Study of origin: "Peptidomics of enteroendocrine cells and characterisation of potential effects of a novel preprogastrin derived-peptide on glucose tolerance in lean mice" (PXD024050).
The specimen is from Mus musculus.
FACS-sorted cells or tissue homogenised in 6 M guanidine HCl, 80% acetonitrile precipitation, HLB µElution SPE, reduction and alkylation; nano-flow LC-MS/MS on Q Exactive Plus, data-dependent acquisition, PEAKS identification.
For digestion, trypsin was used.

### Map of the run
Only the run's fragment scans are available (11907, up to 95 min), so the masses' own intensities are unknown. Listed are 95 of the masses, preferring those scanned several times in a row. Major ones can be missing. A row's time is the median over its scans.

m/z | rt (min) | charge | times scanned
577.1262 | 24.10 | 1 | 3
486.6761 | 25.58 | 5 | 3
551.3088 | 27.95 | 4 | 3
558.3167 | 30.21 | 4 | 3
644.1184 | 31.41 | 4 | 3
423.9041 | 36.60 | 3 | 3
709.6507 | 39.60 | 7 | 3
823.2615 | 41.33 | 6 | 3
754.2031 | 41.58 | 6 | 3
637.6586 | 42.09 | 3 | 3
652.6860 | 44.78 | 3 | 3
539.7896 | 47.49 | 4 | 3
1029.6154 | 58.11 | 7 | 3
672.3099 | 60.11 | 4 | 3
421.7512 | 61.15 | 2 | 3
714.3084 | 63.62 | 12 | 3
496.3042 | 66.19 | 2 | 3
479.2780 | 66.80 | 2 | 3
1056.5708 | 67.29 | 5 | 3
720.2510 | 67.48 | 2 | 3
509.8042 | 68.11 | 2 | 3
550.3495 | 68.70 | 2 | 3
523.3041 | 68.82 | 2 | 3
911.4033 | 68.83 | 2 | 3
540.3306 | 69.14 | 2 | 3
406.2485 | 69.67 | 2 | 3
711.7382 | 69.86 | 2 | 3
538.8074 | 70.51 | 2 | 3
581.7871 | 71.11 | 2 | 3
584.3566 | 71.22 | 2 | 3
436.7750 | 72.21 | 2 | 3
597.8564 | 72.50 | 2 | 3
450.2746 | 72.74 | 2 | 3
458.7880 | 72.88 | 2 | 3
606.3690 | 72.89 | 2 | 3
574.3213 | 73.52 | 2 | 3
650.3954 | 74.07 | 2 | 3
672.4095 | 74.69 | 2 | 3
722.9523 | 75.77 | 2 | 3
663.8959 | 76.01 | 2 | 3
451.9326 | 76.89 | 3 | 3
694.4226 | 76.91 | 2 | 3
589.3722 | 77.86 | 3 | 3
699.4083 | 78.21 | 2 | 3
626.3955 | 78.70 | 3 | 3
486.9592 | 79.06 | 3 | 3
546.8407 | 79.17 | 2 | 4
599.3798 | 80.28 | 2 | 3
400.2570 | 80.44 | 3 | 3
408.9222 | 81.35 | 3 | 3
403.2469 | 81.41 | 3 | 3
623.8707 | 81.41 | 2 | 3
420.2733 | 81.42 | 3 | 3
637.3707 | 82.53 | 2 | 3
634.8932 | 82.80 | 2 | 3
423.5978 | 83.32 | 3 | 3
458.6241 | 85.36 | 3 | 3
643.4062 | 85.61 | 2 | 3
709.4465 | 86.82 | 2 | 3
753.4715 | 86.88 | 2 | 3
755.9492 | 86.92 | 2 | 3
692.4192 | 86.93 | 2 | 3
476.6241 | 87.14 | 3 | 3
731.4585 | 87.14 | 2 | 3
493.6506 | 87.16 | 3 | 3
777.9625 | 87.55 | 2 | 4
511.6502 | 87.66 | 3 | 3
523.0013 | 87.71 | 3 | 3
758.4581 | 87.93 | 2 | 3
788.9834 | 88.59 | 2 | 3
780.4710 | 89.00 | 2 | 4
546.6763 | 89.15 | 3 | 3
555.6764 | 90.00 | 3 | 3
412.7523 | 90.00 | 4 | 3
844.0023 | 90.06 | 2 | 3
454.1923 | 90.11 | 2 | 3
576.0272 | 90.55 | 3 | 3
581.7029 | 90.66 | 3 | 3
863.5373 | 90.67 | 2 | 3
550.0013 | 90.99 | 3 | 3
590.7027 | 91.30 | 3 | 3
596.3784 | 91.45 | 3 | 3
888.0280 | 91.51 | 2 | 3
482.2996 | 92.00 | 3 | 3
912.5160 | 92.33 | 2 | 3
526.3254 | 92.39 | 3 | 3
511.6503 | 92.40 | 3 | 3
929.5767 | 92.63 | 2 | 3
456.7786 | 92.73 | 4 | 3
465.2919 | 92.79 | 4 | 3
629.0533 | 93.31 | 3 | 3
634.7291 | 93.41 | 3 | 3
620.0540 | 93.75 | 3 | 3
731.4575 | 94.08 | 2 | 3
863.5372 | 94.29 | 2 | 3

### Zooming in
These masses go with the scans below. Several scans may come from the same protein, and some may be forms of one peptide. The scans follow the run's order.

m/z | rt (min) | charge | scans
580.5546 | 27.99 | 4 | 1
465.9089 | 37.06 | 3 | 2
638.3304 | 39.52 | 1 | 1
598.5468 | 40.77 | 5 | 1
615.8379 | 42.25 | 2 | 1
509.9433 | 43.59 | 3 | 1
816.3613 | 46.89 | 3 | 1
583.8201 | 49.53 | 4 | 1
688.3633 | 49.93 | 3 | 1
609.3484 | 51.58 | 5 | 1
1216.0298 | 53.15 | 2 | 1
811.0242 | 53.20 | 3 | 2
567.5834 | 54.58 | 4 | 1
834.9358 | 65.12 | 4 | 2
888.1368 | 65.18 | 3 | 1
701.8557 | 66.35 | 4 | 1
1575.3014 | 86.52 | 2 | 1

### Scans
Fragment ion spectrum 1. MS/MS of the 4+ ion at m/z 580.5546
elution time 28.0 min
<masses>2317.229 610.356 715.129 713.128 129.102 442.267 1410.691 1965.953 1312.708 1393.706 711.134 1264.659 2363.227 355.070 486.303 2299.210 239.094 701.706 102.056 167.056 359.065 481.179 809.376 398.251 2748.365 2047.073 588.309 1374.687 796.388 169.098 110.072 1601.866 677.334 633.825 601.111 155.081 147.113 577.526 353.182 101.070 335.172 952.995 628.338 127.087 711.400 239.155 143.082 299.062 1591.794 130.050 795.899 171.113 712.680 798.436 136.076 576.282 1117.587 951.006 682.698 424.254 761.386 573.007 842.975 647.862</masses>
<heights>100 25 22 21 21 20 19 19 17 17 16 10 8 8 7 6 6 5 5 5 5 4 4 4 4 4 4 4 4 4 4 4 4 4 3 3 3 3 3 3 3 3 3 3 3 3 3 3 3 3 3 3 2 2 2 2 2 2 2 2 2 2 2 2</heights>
First choice: GRALPDKSPPSSAEQSTPAPPTK
Match confidence: fairly confident, 90%
Next best: n/a
From: Ladinin-1 (Lad1, P57016)
Assignments:
101.070	immonium Q
102.056	immonium E
129.102	y1-18
147.113	y1
398.251	b4
424.254	y4-18
442.267	y4
588.309	b12-18^2+
610.356	y6
711.400	y7
761.386	b15^2+
795.899	b16-18^2+
796.388	b16-17^2+
798.436	y8
1264.659	b13
1393.706	b14

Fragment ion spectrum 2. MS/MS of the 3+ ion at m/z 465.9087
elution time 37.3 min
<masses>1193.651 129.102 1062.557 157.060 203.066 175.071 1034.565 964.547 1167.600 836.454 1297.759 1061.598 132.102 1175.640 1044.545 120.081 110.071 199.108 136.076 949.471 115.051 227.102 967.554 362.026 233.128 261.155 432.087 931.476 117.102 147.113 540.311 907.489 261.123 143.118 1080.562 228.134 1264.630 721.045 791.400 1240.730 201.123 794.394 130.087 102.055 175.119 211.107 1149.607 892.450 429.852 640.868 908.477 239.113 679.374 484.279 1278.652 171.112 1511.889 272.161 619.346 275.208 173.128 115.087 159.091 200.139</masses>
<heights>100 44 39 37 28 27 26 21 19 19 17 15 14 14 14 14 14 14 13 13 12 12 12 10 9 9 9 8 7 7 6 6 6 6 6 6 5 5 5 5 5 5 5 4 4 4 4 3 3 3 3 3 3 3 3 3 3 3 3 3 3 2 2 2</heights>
First choice: SDPEGEKIHTGLL
Match confidence: doubtful, 25%
Next best: n/a
From: Pyridoxal-dependent decarboxylase domain-containing protein 1 (Pdxdc1, Q99K01), if the peptide is right
Assignments:
102.055	immonium E
110.071	immonium H
132.102	y1
175.071	a2
203.066	b2
272.161	TGL internal
484.279	y9^2+
540.311	y5
967.554	y9
1175.640	y11-18
1193.651	y11
1264.630	b12

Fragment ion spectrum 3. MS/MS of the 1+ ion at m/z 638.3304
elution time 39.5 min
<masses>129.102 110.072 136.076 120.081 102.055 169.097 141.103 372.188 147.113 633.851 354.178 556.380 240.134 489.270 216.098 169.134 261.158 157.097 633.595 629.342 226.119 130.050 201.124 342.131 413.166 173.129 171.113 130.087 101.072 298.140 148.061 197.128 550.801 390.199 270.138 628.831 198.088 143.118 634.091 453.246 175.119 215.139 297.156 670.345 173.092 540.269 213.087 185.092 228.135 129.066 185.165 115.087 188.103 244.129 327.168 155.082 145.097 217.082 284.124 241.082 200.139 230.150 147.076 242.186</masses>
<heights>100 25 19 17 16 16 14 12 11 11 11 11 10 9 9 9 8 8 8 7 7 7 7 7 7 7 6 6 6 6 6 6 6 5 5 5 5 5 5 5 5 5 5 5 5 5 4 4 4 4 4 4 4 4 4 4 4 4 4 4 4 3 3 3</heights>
First choice: AGPGHVT
Match confidence: tentative, 50%
Next best: n/a
From: MHC A-beta-2 chain (Q31143), if the peptide is right
Assignments:
101.072	a2
102.055	y1-18
110.072	immonium H
129.066	b2
201.124	y2-18
226.119	b3

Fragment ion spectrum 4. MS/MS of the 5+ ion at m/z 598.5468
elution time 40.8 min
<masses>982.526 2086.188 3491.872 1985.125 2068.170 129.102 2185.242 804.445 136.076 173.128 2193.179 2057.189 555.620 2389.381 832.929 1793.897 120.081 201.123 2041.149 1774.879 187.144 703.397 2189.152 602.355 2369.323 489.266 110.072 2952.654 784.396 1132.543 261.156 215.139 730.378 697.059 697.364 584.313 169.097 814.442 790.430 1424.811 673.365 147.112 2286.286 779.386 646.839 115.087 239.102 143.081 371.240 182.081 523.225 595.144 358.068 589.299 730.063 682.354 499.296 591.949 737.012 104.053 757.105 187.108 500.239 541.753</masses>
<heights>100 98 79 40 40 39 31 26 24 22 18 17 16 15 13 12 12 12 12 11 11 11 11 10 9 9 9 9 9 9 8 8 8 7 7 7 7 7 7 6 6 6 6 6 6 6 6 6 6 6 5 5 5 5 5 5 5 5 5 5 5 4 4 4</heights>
First choice: AAGKGDVPTKRPPVLRAGVNTVTTLVENK
Match confidence: fairly confident, 90%
Next best: n/a
From: Large ribosomal subunit protein eL8 (Rpl7a, P12970)
Assignments:
115.087	a2
129.102	y1-18
143.081	b2
147.112	y1
261.156	y2
489.266	y4
500.239	b6
595.144	parent-17^5+
602.355	y5
673.365	y13^2+
703.397	y6
804.445	y7
1985.125	b20
2068.170	b21-18
2086.188	b21
2185.242	b22
2286.286	b23
2369.323	b24-18

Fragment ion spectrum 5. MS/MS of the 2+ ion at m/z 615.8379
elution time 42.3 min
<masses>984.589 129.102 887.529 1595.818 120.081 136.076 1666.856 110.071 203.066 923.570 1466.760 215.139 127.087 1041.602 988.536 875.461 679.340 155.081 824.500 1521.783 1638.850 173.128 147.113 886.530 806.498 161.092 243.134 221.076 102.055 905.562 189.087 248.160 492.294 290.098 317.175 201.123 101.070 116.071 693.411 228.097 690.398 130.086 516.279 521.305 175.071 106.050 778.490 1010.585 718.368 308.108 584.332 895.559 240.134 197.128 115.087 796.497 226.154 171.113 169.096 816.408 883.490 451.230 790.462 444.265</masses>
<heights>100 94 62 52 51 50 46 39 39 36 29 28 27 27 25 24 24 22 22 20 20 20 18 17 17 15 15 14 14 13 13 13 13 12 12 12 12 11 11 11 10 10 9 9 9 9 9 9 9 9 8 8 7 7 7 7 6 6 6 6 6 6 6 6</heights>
First choice: ELIARQIVSDS
Match confidence: confident, 99%
Next best: n/a
From: Long-chain specific acyl-CoA dehydrogenase, mitochondrial (Acadl, P51174)
Assignments:
101.070	immonium Q
102.055	a1
106.050	y1
203.066	y2-18
215.139	a2
221.076	y2
243.134	b2
290.098	y3-18
308.108	y3
693.411	b6-18
796.497	a7
806.498	b7-18
824.500	b7
875.461	y8
905.562	b8-18
923.570	b8
988.536	y9
1010.585	b9

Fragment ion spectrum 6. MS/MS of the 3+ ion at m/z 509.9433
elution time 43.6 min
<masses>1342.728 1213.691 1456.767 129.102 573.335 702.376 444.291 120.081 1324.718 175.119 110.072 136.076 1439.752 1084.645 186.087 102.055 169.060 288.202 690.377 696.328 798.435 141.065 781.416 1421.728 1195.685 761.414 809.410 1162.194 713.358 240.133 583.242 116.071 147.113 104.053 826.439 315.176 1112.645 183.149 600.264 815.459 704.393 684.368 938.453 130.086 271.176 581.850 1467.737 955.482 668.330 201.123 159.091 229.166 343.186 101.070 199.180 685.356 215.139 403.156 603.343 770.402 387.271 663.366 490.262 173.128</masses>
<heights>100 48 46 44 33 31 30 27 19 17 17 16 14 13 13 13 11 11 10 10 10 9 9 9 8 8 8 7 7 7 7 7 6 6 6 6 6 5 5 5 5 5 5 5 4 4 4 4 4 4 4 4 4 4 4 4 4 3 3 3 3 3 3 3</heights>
First choice: ANEERLLEEGVLR
Match confidence: confident, 99%
Next best: n/a
From: Pyridoxal-dependent decarboxylase domain-containing protein 1 (Pdxdc1, Q99K01)
Assignments:
102.055	immonium E
169.060	b2-17
175.119	y1
186.087	b2
271.176	y2-17
288.202	y2
387.271	y3
444.291	y4
573.335	y5
583.242	b5-17
684.368	y6-18
685.356	y6-17
696.328	b6-17
702.376	y6
713.358	b6
798.435	y7-17
809.410	b7-17
815.459	y7
826.439	b7
938.453	b8-17
955.482	b8
1084.645	y9
1195.685	y10-18
1213.691	y10
1324.718	y11-18
1342.728	y11
1439.752	y12-17
1456.767	y12

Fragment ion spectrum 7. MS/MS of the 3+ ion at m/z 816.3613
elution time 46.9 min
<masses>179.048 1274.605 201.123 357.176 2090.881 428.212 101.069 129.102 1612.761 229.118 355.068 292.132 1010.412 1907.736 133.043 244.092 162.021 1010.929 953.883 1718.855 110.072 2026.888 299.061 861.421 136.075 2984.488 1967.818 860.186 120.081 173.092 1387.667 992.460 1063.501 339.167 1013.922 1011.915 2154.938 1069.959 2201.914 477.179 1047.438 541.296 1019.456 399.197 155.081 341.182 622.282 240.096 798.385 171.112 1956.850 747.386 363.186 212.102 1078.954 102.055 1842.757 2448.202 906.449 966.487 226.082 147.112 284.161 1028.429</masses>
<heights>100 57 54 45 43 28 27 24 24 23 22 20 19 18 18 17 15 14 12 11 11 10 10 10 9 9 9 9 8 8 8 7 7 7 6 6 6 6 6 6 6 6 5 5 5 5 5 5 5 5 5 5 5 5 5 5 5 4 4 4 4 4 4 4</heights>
First choice: DLQALC[+57.0215]C[+57.0215]REGC[+57.0215]SM[+15.9949]KELSTLC[+57.0215]
Match confidence: fairly confident, 90%
Next best: n/a
From: Insulin-like peptide INSL5 (Insl5, Q9WUG6)
Assignments:
101.069	immonium Q
102.055	immonium E
133.043	immonium C(cam)
179.048	y1
201.123	a2
229.118	b2
292.132	y2
339.167	b3-18
357.176	b3
428.212	b4
541.296	b5
953.883	y15^2+
1010.412	y16^2+
1842.757	y15-64
2090.881	y17
2154.938	y18-64
2201.914	y18-17
Probably co-isolated: QDLPNAMNAAEITDK (2+, m/z 815.89): y1 147.112, b2 244.092, y3 363.186, y7 747.386, y10 1063.501, y12 1274.605

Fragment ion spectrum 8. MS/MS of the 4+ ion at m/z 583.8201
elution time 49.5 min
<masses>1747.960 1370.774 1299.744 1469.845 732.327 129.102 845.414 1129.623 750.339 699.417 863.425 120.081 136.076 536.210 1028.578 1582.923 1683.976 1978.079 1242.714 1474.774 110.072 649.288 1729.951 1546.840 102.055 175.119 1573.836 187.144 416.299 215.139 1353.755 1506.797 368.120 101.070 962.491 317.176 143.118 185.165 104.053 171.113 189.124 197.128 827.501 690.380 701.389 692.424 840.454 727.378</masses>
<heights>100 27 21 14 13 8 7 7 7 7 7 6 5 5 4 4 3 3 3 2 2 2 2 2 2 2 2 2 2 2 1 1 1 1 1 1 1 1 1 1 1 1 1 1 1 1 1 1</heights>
First choice: HDDPALTLVAGLTSNKPADKLR
Match confidence: confident, 99%
Next best: n/a
From: Pyridoxal-dependent decarboxylase domain-containing protein 1 (Pdxdc1, Q99K01)
Assignments:
110.072	immonium H
143.118	VA-28 internal
171.113	VA internal
175.119	y1
187.144	LT-28 internal
197.128	LT-18 internal
215.139	LT internal
368.120	b3
416.299	y3
536.210	b5
649.288	b6
699.417	y6
732.327	b7-18
750.339	b7
827.501	y7
845.414	b8-18
863.425	b8
962.491	b9
1028.578	y9
1129.623	y10
1242.714	y11
1299.744	y12
1353.755	y13-17
1370.774	y13
1469.845	y14
1582.923	y15
1683.976	y16

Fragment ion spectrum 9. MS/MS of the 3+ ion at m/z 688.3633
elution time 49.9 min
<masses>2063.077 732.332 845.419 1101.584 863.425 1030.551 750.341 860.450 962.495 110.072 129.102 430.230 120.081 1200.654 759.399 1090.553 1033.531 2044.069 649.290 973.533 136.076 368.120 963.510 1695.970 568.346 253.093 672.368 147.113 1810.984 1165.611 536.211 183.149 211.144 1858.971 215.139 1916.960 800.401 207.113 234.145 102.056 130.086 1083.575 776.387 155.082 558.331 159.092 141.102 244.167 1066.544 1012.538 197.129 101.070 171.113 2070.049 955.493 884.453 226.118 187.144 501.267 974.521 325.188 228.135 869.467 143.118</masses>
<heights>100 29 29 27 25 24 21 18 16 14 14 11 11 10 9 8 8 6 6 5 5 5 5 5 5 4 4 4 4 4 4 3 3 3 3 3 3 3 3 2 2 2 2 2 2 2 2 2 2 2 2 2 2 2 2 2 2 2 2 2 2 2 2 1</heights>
Compared with scan 8, the neutral mass is about 269.18 Da lighter. The peaks in common include that scan's b3, b5, b6, b7, b8 and b9. Moved by the same mass: scan 8's y3 to 147.113 (y1 here), y6 to 430.230 (y4 here), y7 to 558.331 (y5 here), y9 to 759.399 (y7 here), y10 to 860.450 (y8 here).
First choice: HDDPALTLVAGLTSNKPADK
Match confidence: confident, 99%
Next best: n/a
From: Pyridoxal-dependent decarboxylase domain-containing protein 1 (Pdxdc1, Q99K01)
Assignments:
110.072	immonium H
129.102	y1-18
130.086	y1-17
143.118	VA-28 internal
147.113	y1
171.113	VA internal
187.144	LT-28 internal
197.129	LT-18 internal
215.139	LT internal
228.135	VAG internal
253.093	b2
368.120	b3
430.230	y4
536.211	b5
558.331	y5
649.290	b6
672.368	y6
732.332	b7-18
750.341	b7
759.399	y7
845.419	b8-18
860.450	y8
863.425	b8
962.495	b9
963.510	y19^2+
973.533	y9
1012.538	y10-18
1030.551	y10
1033.531	b10
1083.575	y11-18
1090.553	b11
1101.584	y11
1200.654	y12
1695.970	y17
1810.984	y18
1916.960	b19
2063.077	parent

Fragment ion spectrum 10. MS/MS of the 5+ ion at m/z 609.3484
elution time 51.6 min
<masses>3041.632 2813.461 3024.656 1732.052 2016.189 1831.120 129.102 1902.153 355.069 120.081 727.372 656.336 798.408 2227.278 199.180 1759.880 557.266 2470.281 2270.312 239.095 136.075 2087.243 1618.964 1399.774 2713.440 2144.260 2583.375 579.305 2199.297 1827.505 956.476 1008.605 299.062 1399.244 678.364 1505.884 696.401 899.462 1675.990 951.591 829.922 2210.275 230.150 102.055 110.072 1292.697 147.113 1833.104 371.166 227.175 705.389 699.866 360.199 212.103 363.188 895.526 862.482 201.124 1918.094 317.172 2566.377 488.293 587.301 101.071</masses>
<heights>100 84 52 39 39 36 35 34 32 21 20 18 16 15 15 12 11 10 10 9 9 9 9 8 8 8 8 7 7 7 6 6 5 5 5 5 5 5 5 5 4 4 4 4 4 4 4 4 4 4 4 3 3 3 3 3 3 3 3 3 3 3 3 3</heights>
First choice: LIKDDVERGRLPLLLVANAGTAAVGHTDK
Match confidence: confident, 99%
Next best: n/a
From: Pyridoxal-dependent decarboxylase domain-containing protein 1 (Pdxdc1, Q99K01)
Assignments:
102.055	immonium E
110.072	immonium H
129.102	y1-18
147.113	y1
199.180	a2
227.175	b2
363.188	y3
557.266	y5
656.336	y6
727.372	y7
798.408	y8
899.462	y9
951.591	b17^2+
956.476	y10
1008.605	b18^2+
1399.774	y27-18^2+
1505.884	b13
1618.964	b14
1732.052	b15
1831.120	b16
1902.153	b17
2016.189	b18
2087.243	b19
2144.260	b20
2227.278	b21-18

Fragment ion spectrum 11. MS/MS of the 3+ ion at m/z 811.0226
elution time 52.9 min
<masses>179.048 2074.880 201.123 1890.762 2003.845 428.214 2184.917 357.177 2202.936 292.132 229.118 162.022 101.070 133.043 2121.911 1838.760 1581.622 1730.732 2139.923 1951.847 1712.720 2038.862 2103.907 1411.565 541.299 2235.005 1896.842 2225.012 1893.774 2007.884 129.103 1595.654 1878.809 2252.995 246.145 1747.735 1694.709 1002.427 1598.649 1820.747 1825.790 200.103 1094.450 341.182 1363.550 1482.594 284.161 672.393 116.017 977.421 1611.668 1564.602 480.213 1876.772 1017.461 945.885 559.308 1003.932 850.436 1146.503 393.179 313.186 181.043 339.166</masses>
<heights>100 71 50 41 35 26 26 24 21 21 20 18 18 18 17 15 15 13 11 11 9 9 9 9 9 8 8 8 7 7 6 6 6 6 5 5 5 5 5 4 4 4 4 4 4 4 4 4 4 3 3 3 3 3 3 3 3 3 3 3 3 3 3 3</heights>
Compared with scan 7, the neutral mass is about 16.02 Da lighter. Recurring here: that scan's b2, b3, b4, b5, y1 and y2. Shifted by that mass, divided by the ion's charge: scan 7's y15^2+ to 945.885, y16^2+ to 1002.427, y17 to 2074.880.
First choice: DLQALC[+57.0215]C[+57.0215]REGC[+57.0215]SMKELSTLC[+57.0215]
Match confidence: confident, 99%
Next best: n/a
From: Insulin-like peptide INSL5 (Insl5, Q9WUG6)
Assignments:
101.070	immonium Q
133.043	immonium C(cam)
179.048	y1
200.103	QA internal
201.123	a2
229.118	b2
292.132	y2
313.186	LQA internal
339.166	b3-18
357.177	b3
393.179	y3
428.214	b4
480.213	y4
541.299	b5
850.436	y7
945.885	y15^2+
1002.427	y16^2+
1017.461	b8
1146.503	b9
1363.550	b11
1564.602	b13-17
1581.622	b13
1712.720	y14-18
1730.732	y14
1820.747	b15-18
1838.760	b15
1890.762	y15
1951.847	b16
2003.845	y16
2038.862	b17
2074.880	y17
2121.911	b18-18
2139.923	b18
2184.917	y18-18
2202.936	y18
2225.012	a19
2235.005	b19-18
2252.995	b19

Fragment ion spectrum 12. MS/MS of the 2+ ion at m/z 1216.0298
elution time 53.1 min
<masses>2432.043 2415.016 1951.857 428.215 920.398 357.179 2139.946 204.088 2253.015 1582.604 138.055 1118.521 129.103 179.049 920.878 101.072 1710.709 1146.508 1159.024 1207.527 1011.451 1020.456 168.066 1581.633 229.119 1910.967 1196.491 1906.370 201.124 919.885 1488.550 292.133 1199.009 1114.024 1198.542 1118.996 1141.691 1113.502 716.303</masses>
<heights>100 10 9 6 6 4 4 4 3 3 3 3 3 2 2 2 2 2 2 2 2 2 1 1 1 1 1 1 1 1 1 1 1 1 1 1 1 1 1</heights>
The same neutral mass as scan 11, at another charge and at about the same time. Shared peaks include scan 11's b4, b9, b13, b16, b18, b19, y1 and y2.
First choice: DLQALC[+57.0215]C[+57.0215]REGC[+57.0215]SMKELSTLC[+57.0215]
Match confidence: fairly confident, 90%
Next best: n/a
From: Insulin-like peptide INSL5 (Insl5, Q9WUG6)
Assignments:
101.072	immonium Q
179.049	y1
201.124	a2
229.119	b2
292.133	y2
357.179	b3
428.215	b4
919.885	b15^2+
1146.508	b9
1207.527	parent-17^2+
1581.633	b13
1951.857	b16
2139.946	b18
2253.015	b19

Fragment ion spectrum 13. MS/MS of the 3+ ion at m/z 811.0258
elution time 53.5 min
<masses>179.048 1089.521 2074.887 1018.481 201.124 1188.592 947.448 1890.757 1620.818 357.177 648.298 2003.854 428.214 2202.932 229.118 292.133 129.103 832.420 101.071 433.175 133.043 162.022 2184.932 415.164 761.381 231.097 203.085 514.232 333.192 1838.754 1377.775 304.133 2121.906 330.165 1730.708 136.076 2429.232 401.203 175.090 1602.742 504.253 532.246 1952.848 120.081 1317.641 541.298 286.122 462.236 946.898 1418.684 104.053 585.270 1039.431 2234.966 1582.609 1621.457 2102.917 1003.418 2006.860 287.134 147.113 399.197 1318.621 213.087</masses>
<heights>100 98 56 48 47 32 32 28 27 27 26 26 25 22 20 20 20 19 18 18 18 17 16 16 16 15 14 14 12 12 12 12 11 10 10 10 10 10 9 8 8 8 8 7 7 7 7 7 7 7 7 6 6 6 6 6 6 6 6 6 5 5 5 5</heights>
The same precursor as scan 11. The peaks in common include scan 11's b5, b15, y1, y2, y15, y16, y17 and y18.
First choice: DLQALC[+57.0215]C[+57.0215]REGC[+57.0215]SMKELSTLC[+57.0215]
Match confidence: fairly confident, 90%
Next best: n/a
From: Insulin-like peptide INSL5 (Insl5, Q9WUG6)
Assignments:
101.071	immonium Q
104.053	immonium M
133.043	immonium C(cam)
179.048	y1
201.124	a2
229.118	b2
292.133	y2
330.165	ELS internal
357.177	b3
428.214	b4
541.298	b5
832.420	y7-18
1838.754	b15
1890.757	y15
2003.854	y16
2074.887	y17
2121.906	b18-18
2184.932	y18-18
2202.932	y18

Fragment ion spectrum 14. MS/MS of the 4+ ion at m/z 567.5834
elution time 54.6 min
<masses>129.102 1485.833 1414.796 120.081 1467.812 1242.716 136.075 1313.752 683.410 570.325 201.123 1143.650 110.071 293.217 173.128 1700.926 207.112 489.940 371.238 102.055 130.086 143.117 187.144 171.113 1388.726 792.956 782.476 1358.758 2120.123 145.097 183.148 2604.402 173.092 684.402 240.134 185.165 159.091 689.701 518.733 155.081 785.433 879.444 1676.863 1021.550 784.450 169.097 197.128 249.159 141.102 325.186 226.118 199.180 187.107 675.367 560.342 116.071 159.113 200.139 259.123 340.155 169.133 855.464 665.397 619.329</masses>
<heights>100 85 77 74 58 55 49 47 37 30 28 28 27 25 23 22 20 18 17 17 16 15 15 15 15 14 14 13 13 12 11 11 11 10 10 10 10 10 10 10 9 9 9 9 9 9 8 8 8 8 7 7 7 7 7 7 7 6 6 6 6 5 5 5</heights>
First choice: SGKSPILVATAVAARGLDISNVK
Match confidence: fairly confident, 90%
Next best: n/a
From: Putative ATP-dependent RNA helicase Pl10 (D1Pas1, P16381) (or a close relative)
Assignments:
129.102	y1-18
130.086	y1-17
560.342	y5
570.325	b6
665.397	b7-18
675.367	y6
683.410	b7
782.476	b8
784.450	y16-17^2+
792.956	y16^2+
1143.650	y11
1242.716	y12
1313.752	y13
1414.796	y14
1485.833	y15

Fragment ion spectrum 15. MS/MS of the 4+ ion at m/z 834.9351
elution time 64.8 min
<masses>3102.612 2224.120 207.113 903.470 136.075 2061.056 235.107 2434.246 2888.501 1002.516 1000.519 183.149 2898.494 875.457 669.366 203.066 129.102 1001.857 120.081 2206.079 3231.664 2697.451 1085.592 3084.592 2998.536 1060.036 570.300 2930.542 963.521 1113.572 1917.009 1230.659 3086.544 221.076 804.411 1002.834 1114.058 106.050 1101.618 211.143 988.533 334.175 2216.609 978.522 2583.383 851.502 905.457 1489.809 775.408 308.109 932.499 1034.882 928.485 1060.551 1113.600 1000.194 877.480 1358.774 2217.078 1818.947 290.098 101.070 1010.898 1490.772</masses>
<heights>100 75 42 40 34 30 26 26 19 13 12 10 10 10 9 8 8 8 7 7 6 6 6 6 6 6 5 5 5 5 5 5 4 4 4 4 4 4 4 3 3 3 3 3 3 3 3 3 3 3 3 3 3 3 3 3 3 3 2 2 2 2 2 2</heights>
Relative to scan 5, this peptide measures about 2106.05 Da heavier. Recurring here: that scan's y1, y2, y3, y8 and y9. Shifted by that mass: that scan's b7 to 2930.542 (b26 here).
First choice: AYVDARVQPIYGGTNEIMKELIARQIVSDS
Match confidence: confident, 99%
Next best: n/a
From: Long-chain specific acyl-CoA dehydrogenase, mitochondrial (Acadl, P51174)
Assignments:
101.070	immonium Q
106.050	y1
136.075	immonium Y
183.149	PI-28 internal
203.066	y2-18
207.113	a2
211.143	PI internal
221.076	y2
235.107	b2
290.098	y3-18
308.109	y3
334.175	b3
775.408	b7
804.411	y7
875.457	y8
903.470	b8
963.521	y26^3+
988.533	y9
1000.519	b9
1001.857	y27^3+
1002.516	y18^2+
1034.882	y28^3+
1101.618	y10
1113.600	b10
1230.659	y11
1358.774	y12
1489.809	y13
2061.056	y19
2206.079	y20-18
2224.120	y20
2434.246	y22
2888.501	y26
2930.542	b26
3084.592	y28-18
3102.612	y28
3231.664	b29

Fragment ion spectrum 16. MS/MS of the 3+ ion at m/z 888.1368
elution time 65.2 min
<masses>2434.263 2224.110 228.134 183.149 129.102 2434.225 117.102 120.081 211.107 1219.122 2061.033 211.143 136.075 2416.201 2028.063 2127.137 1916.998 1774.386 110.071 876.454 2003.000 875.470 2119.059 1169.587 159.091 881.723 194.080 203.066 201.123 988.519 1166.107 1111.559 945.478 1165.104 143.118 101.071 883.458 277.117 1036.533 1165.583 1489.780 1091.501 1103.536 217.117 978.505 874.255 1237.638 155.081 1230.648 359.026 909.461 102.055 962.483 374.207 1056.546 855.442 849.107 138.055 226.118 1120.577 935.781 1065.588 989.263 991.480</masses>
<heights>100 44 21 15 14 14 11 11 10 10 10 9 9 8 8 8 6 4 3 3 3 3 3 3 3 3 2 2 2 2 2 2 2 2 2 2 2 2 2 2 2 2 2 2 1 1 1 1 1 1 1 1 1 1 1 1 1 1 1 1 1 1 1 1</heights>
First choice: VQPIYGGTNEIMKELIARQIVSDS isolated at M+1
Match confidence: leaning, 70%
Next best: n/a
From: Long-chain specific acyl-CoA dehydrogenase, mitochondrial (Acadl, P51174), if the peptide is right
Assignments:
101.071	immonium Q
102.055	immonium E
136.075	immonium Y
183.149	PI-28 internal
203.066	y2-18
211.107	b2-17
211.143	PI internal
226.118	QP internal
228.134	b2
374.207	PIY internal
875.470	y8
988.519	y9
1103.536	y20-18^2+
1230.648	y11
1489.780	y13
2061.033	y19
2224.110	y20
2416.201	y22-18
2434.263	y22

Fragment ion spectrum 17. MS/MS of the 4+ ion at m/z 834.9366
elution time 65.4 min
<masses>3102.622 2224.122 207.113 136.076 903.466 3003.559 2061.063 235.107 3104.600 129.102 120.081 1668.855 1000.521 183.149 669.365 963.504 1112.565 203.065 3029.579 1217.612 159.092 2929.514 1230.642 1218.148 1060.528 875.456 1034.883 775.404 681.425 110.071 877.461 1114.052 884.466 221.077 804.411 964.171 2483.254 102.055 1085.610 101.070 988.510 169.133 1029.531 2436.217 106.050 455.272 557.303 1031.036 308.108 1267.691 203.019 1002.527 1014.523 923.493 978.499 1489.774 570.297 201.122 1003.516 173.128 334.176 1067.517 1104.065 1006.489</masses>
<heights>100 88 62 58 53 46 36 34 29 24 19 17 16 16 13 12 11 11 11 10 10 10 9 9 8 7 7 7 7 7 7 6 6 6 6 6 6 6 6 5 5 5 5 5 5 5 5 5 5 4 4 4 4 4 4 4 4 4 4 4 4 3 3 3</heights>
Same precursor as scan 15. Recurring here: scan 15's y7, y8, y18^2+, y19, y20, y26^3+, y28 and y28^3+.
First choice: AYVDARVQPIYGGTNEIMKELIARQIVSDS
Match confidence: confident, 99%
Next best: n/a
From: Long-chain specific acyl-CoA dehydrogenase, mitochondrial (Acadl, P51174)
Assignments:
101.070	immonium Q
102.055	immonium E
106.050	y1
136.076	immonium Y
203.065	y2-18
207.113	a2
221.077	y2
235.107	b2
308.108	y3
334.176	b3
455.272	ARVQ internal
557.303	b10^2+
775.404	b7
804.411	y7
875.456	y8
903.466	b8
923.493	y16^2+
963.504	y26^3+
1000.521	b9
1002.527	y18^2+
1031.036	y19^2+
1034.883	y28^3+
1104.065	y20-17^2+
1112.565	y20^2+
1668.855	parent^2+
2061.063	y19
2224.122	y20
3003.559	y27
3102.622	y28

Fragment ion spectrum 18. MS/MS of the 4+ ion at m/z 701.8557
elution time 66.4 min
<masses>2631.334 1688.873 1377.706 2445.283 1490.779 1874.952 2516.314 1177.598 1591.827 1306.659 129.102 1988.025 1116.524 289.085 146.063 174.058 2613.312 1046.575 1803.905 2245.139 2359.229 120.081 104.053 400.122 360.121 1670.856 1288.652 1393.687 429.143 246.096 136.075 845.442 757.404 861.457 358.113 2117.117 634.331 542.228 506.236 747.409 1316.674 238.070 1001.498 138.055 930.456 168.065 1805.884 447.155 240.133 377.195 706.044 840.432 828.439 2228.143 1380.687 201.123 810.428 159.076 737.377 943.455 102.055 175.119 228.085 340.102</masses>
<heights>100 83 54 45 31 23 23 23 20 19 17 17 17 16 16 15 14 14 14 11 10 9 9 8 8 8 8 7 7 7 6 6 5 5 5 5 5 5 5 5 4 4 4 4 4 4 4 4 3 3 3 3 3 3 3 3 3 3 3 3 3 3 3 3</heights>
First choice: [+42.0106]-MDASLEKIADPTLAEMGKNLKEAMR
Match confidence: confident, 99%
Next best: n/a
From: Pyridoxal-dependent decarboxylase domain-containing protein 1 (Pdxdc1, Q99K01)
Assignments:
102.055	immonium E
104.053	immonium M
146.063	a1
159.076	AS internal
174.058	b1
175.119	y1
201.123	SL internal
289.085	b2
360.121	b3
377.195	y3
429.143	b4-18
447.155	b4
506.236	y4
542.228	b5-18
634.331	y5
706.044	y19^3+
737.377	y13-17^2+
747.409	y6
861.457	y7
930.456	b8
1001.498	b9
1046.575	y9
1116.524	b10
1288.652	y11-18
1306.659	y11
1377.706	y12
1490.779	y13
1591.827	y14
1670.856	y15-18
1688.873	y15
1803.905	y16
1874.952	y17
1988.025	y18
2228.143	y20-17
2245.139	y20
2445.283	y22
2516.314	y23
2631.334	y24

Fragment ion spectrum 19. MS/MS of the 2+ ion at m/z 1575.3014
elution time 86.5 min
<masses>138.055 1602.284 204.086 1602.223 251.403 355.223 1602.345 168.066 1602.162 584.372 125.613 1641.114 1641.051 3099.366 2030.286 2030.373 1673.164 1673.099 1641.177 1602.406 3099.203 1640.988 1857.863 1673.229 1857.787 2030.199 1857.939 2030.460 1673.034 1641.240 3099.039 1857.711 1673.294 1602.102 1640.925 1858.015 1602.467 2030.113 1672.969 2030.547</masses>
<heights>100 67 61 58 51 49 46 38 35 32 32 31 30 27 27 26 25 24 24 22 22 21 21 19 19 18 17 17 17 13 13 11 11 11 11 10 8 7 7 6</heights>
First choice: not identified

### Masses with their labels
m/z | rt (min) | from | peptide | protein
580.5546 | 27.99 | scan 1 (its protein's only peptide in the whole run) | GRALPDKSPPSSAEQSTPAPPTK | Lad1 (rests on one peptide)
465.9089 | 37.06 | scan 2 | SDPEGEKIHTGLL (only a guess) | Pdxdc1, if the peptide is right
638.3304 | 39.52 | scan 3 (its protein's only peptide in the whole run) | AGPGHVT (uncertain) | MHC A-beta-2 chain (Q31143), if the peptide is right (rests on one peptide)
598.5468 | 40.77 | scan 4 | AAGKGDVPTKRPPVLRAGVNTVTTLVENK | Rpl7a
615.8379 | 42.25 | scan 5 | ELIARQIVSDS | Acadl
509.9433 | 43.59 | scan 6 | ANEERLLEEGVLR | Pdxdc1
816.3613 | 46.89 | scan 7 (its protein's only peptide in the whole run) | DLQALC[+57.0215]C[+57.0215]REGC[+57.0215]SM[+15.9949]KELSTLC[+57.0215] | Insl5 (rests on one peptide)
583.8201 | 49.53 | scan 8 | HDDPALTLVAGLTSNKPADKLR | Pdxdc1
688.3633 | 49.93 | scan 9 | HDDPALTLVAGLTSNKPADK | Pdxdc1
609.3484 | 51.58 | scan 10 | LIKDDVERGRLPLLLVANAGTAAVGHTDK | Pdxdc1
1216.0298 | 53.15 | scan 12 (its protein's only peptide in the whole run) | DLQALC[+57.0215]C[+57.0215]REGC[+57.0215]SMKELSTLC[+57.0215] | Insl5 (rests on one peptide)
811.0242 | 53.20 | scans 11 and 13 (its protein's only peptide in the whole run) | DLQALC[+57.0215]C[+57.0215]REGC[+57.0215]SMKELSTLC[+57.0215] | Insl5 (rests on one peptide)
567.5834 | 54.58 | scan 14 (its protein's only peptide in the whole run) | SGKSPILVATAVAARGLDISNVK | D1Pas1 (or a close relative) (rests on one peptide)
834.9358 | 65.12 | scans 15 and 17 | AYVDARVQPIYGGTNEIMKELIARQIVSDS | Acadl
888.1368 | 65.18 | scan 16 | VQPIYGGTNEIMKELIARQIVSDS isolated at M+1 (uncertain) | Acadl, if the peptide is right
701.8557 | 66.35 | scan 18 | [+42.0106]-MDASLEKIADPTLAEMGKNLKEAMR | Pdxdc1
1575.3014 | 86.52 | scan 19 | no label | -

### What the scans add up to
- Scans 5, 15 and 17: 2 peptides of Long-chain specific acyl-CoA dehydrogenase, mitochondrial (Acadl, P51174). These scans cover residues 401-430 of its 430 residues. Scan 16 may belong here too.
- Scans 6, 8, 9, 10 and 18: 5 peptides of Pyridoxal-dependent decarboxylase domain-containing protein 1 (Pdxdc1, Q99K01). These scans cover residues 1-25, 224-252, 316-337 and 627-639 of its 787 residues. Scan 2 may belong here too.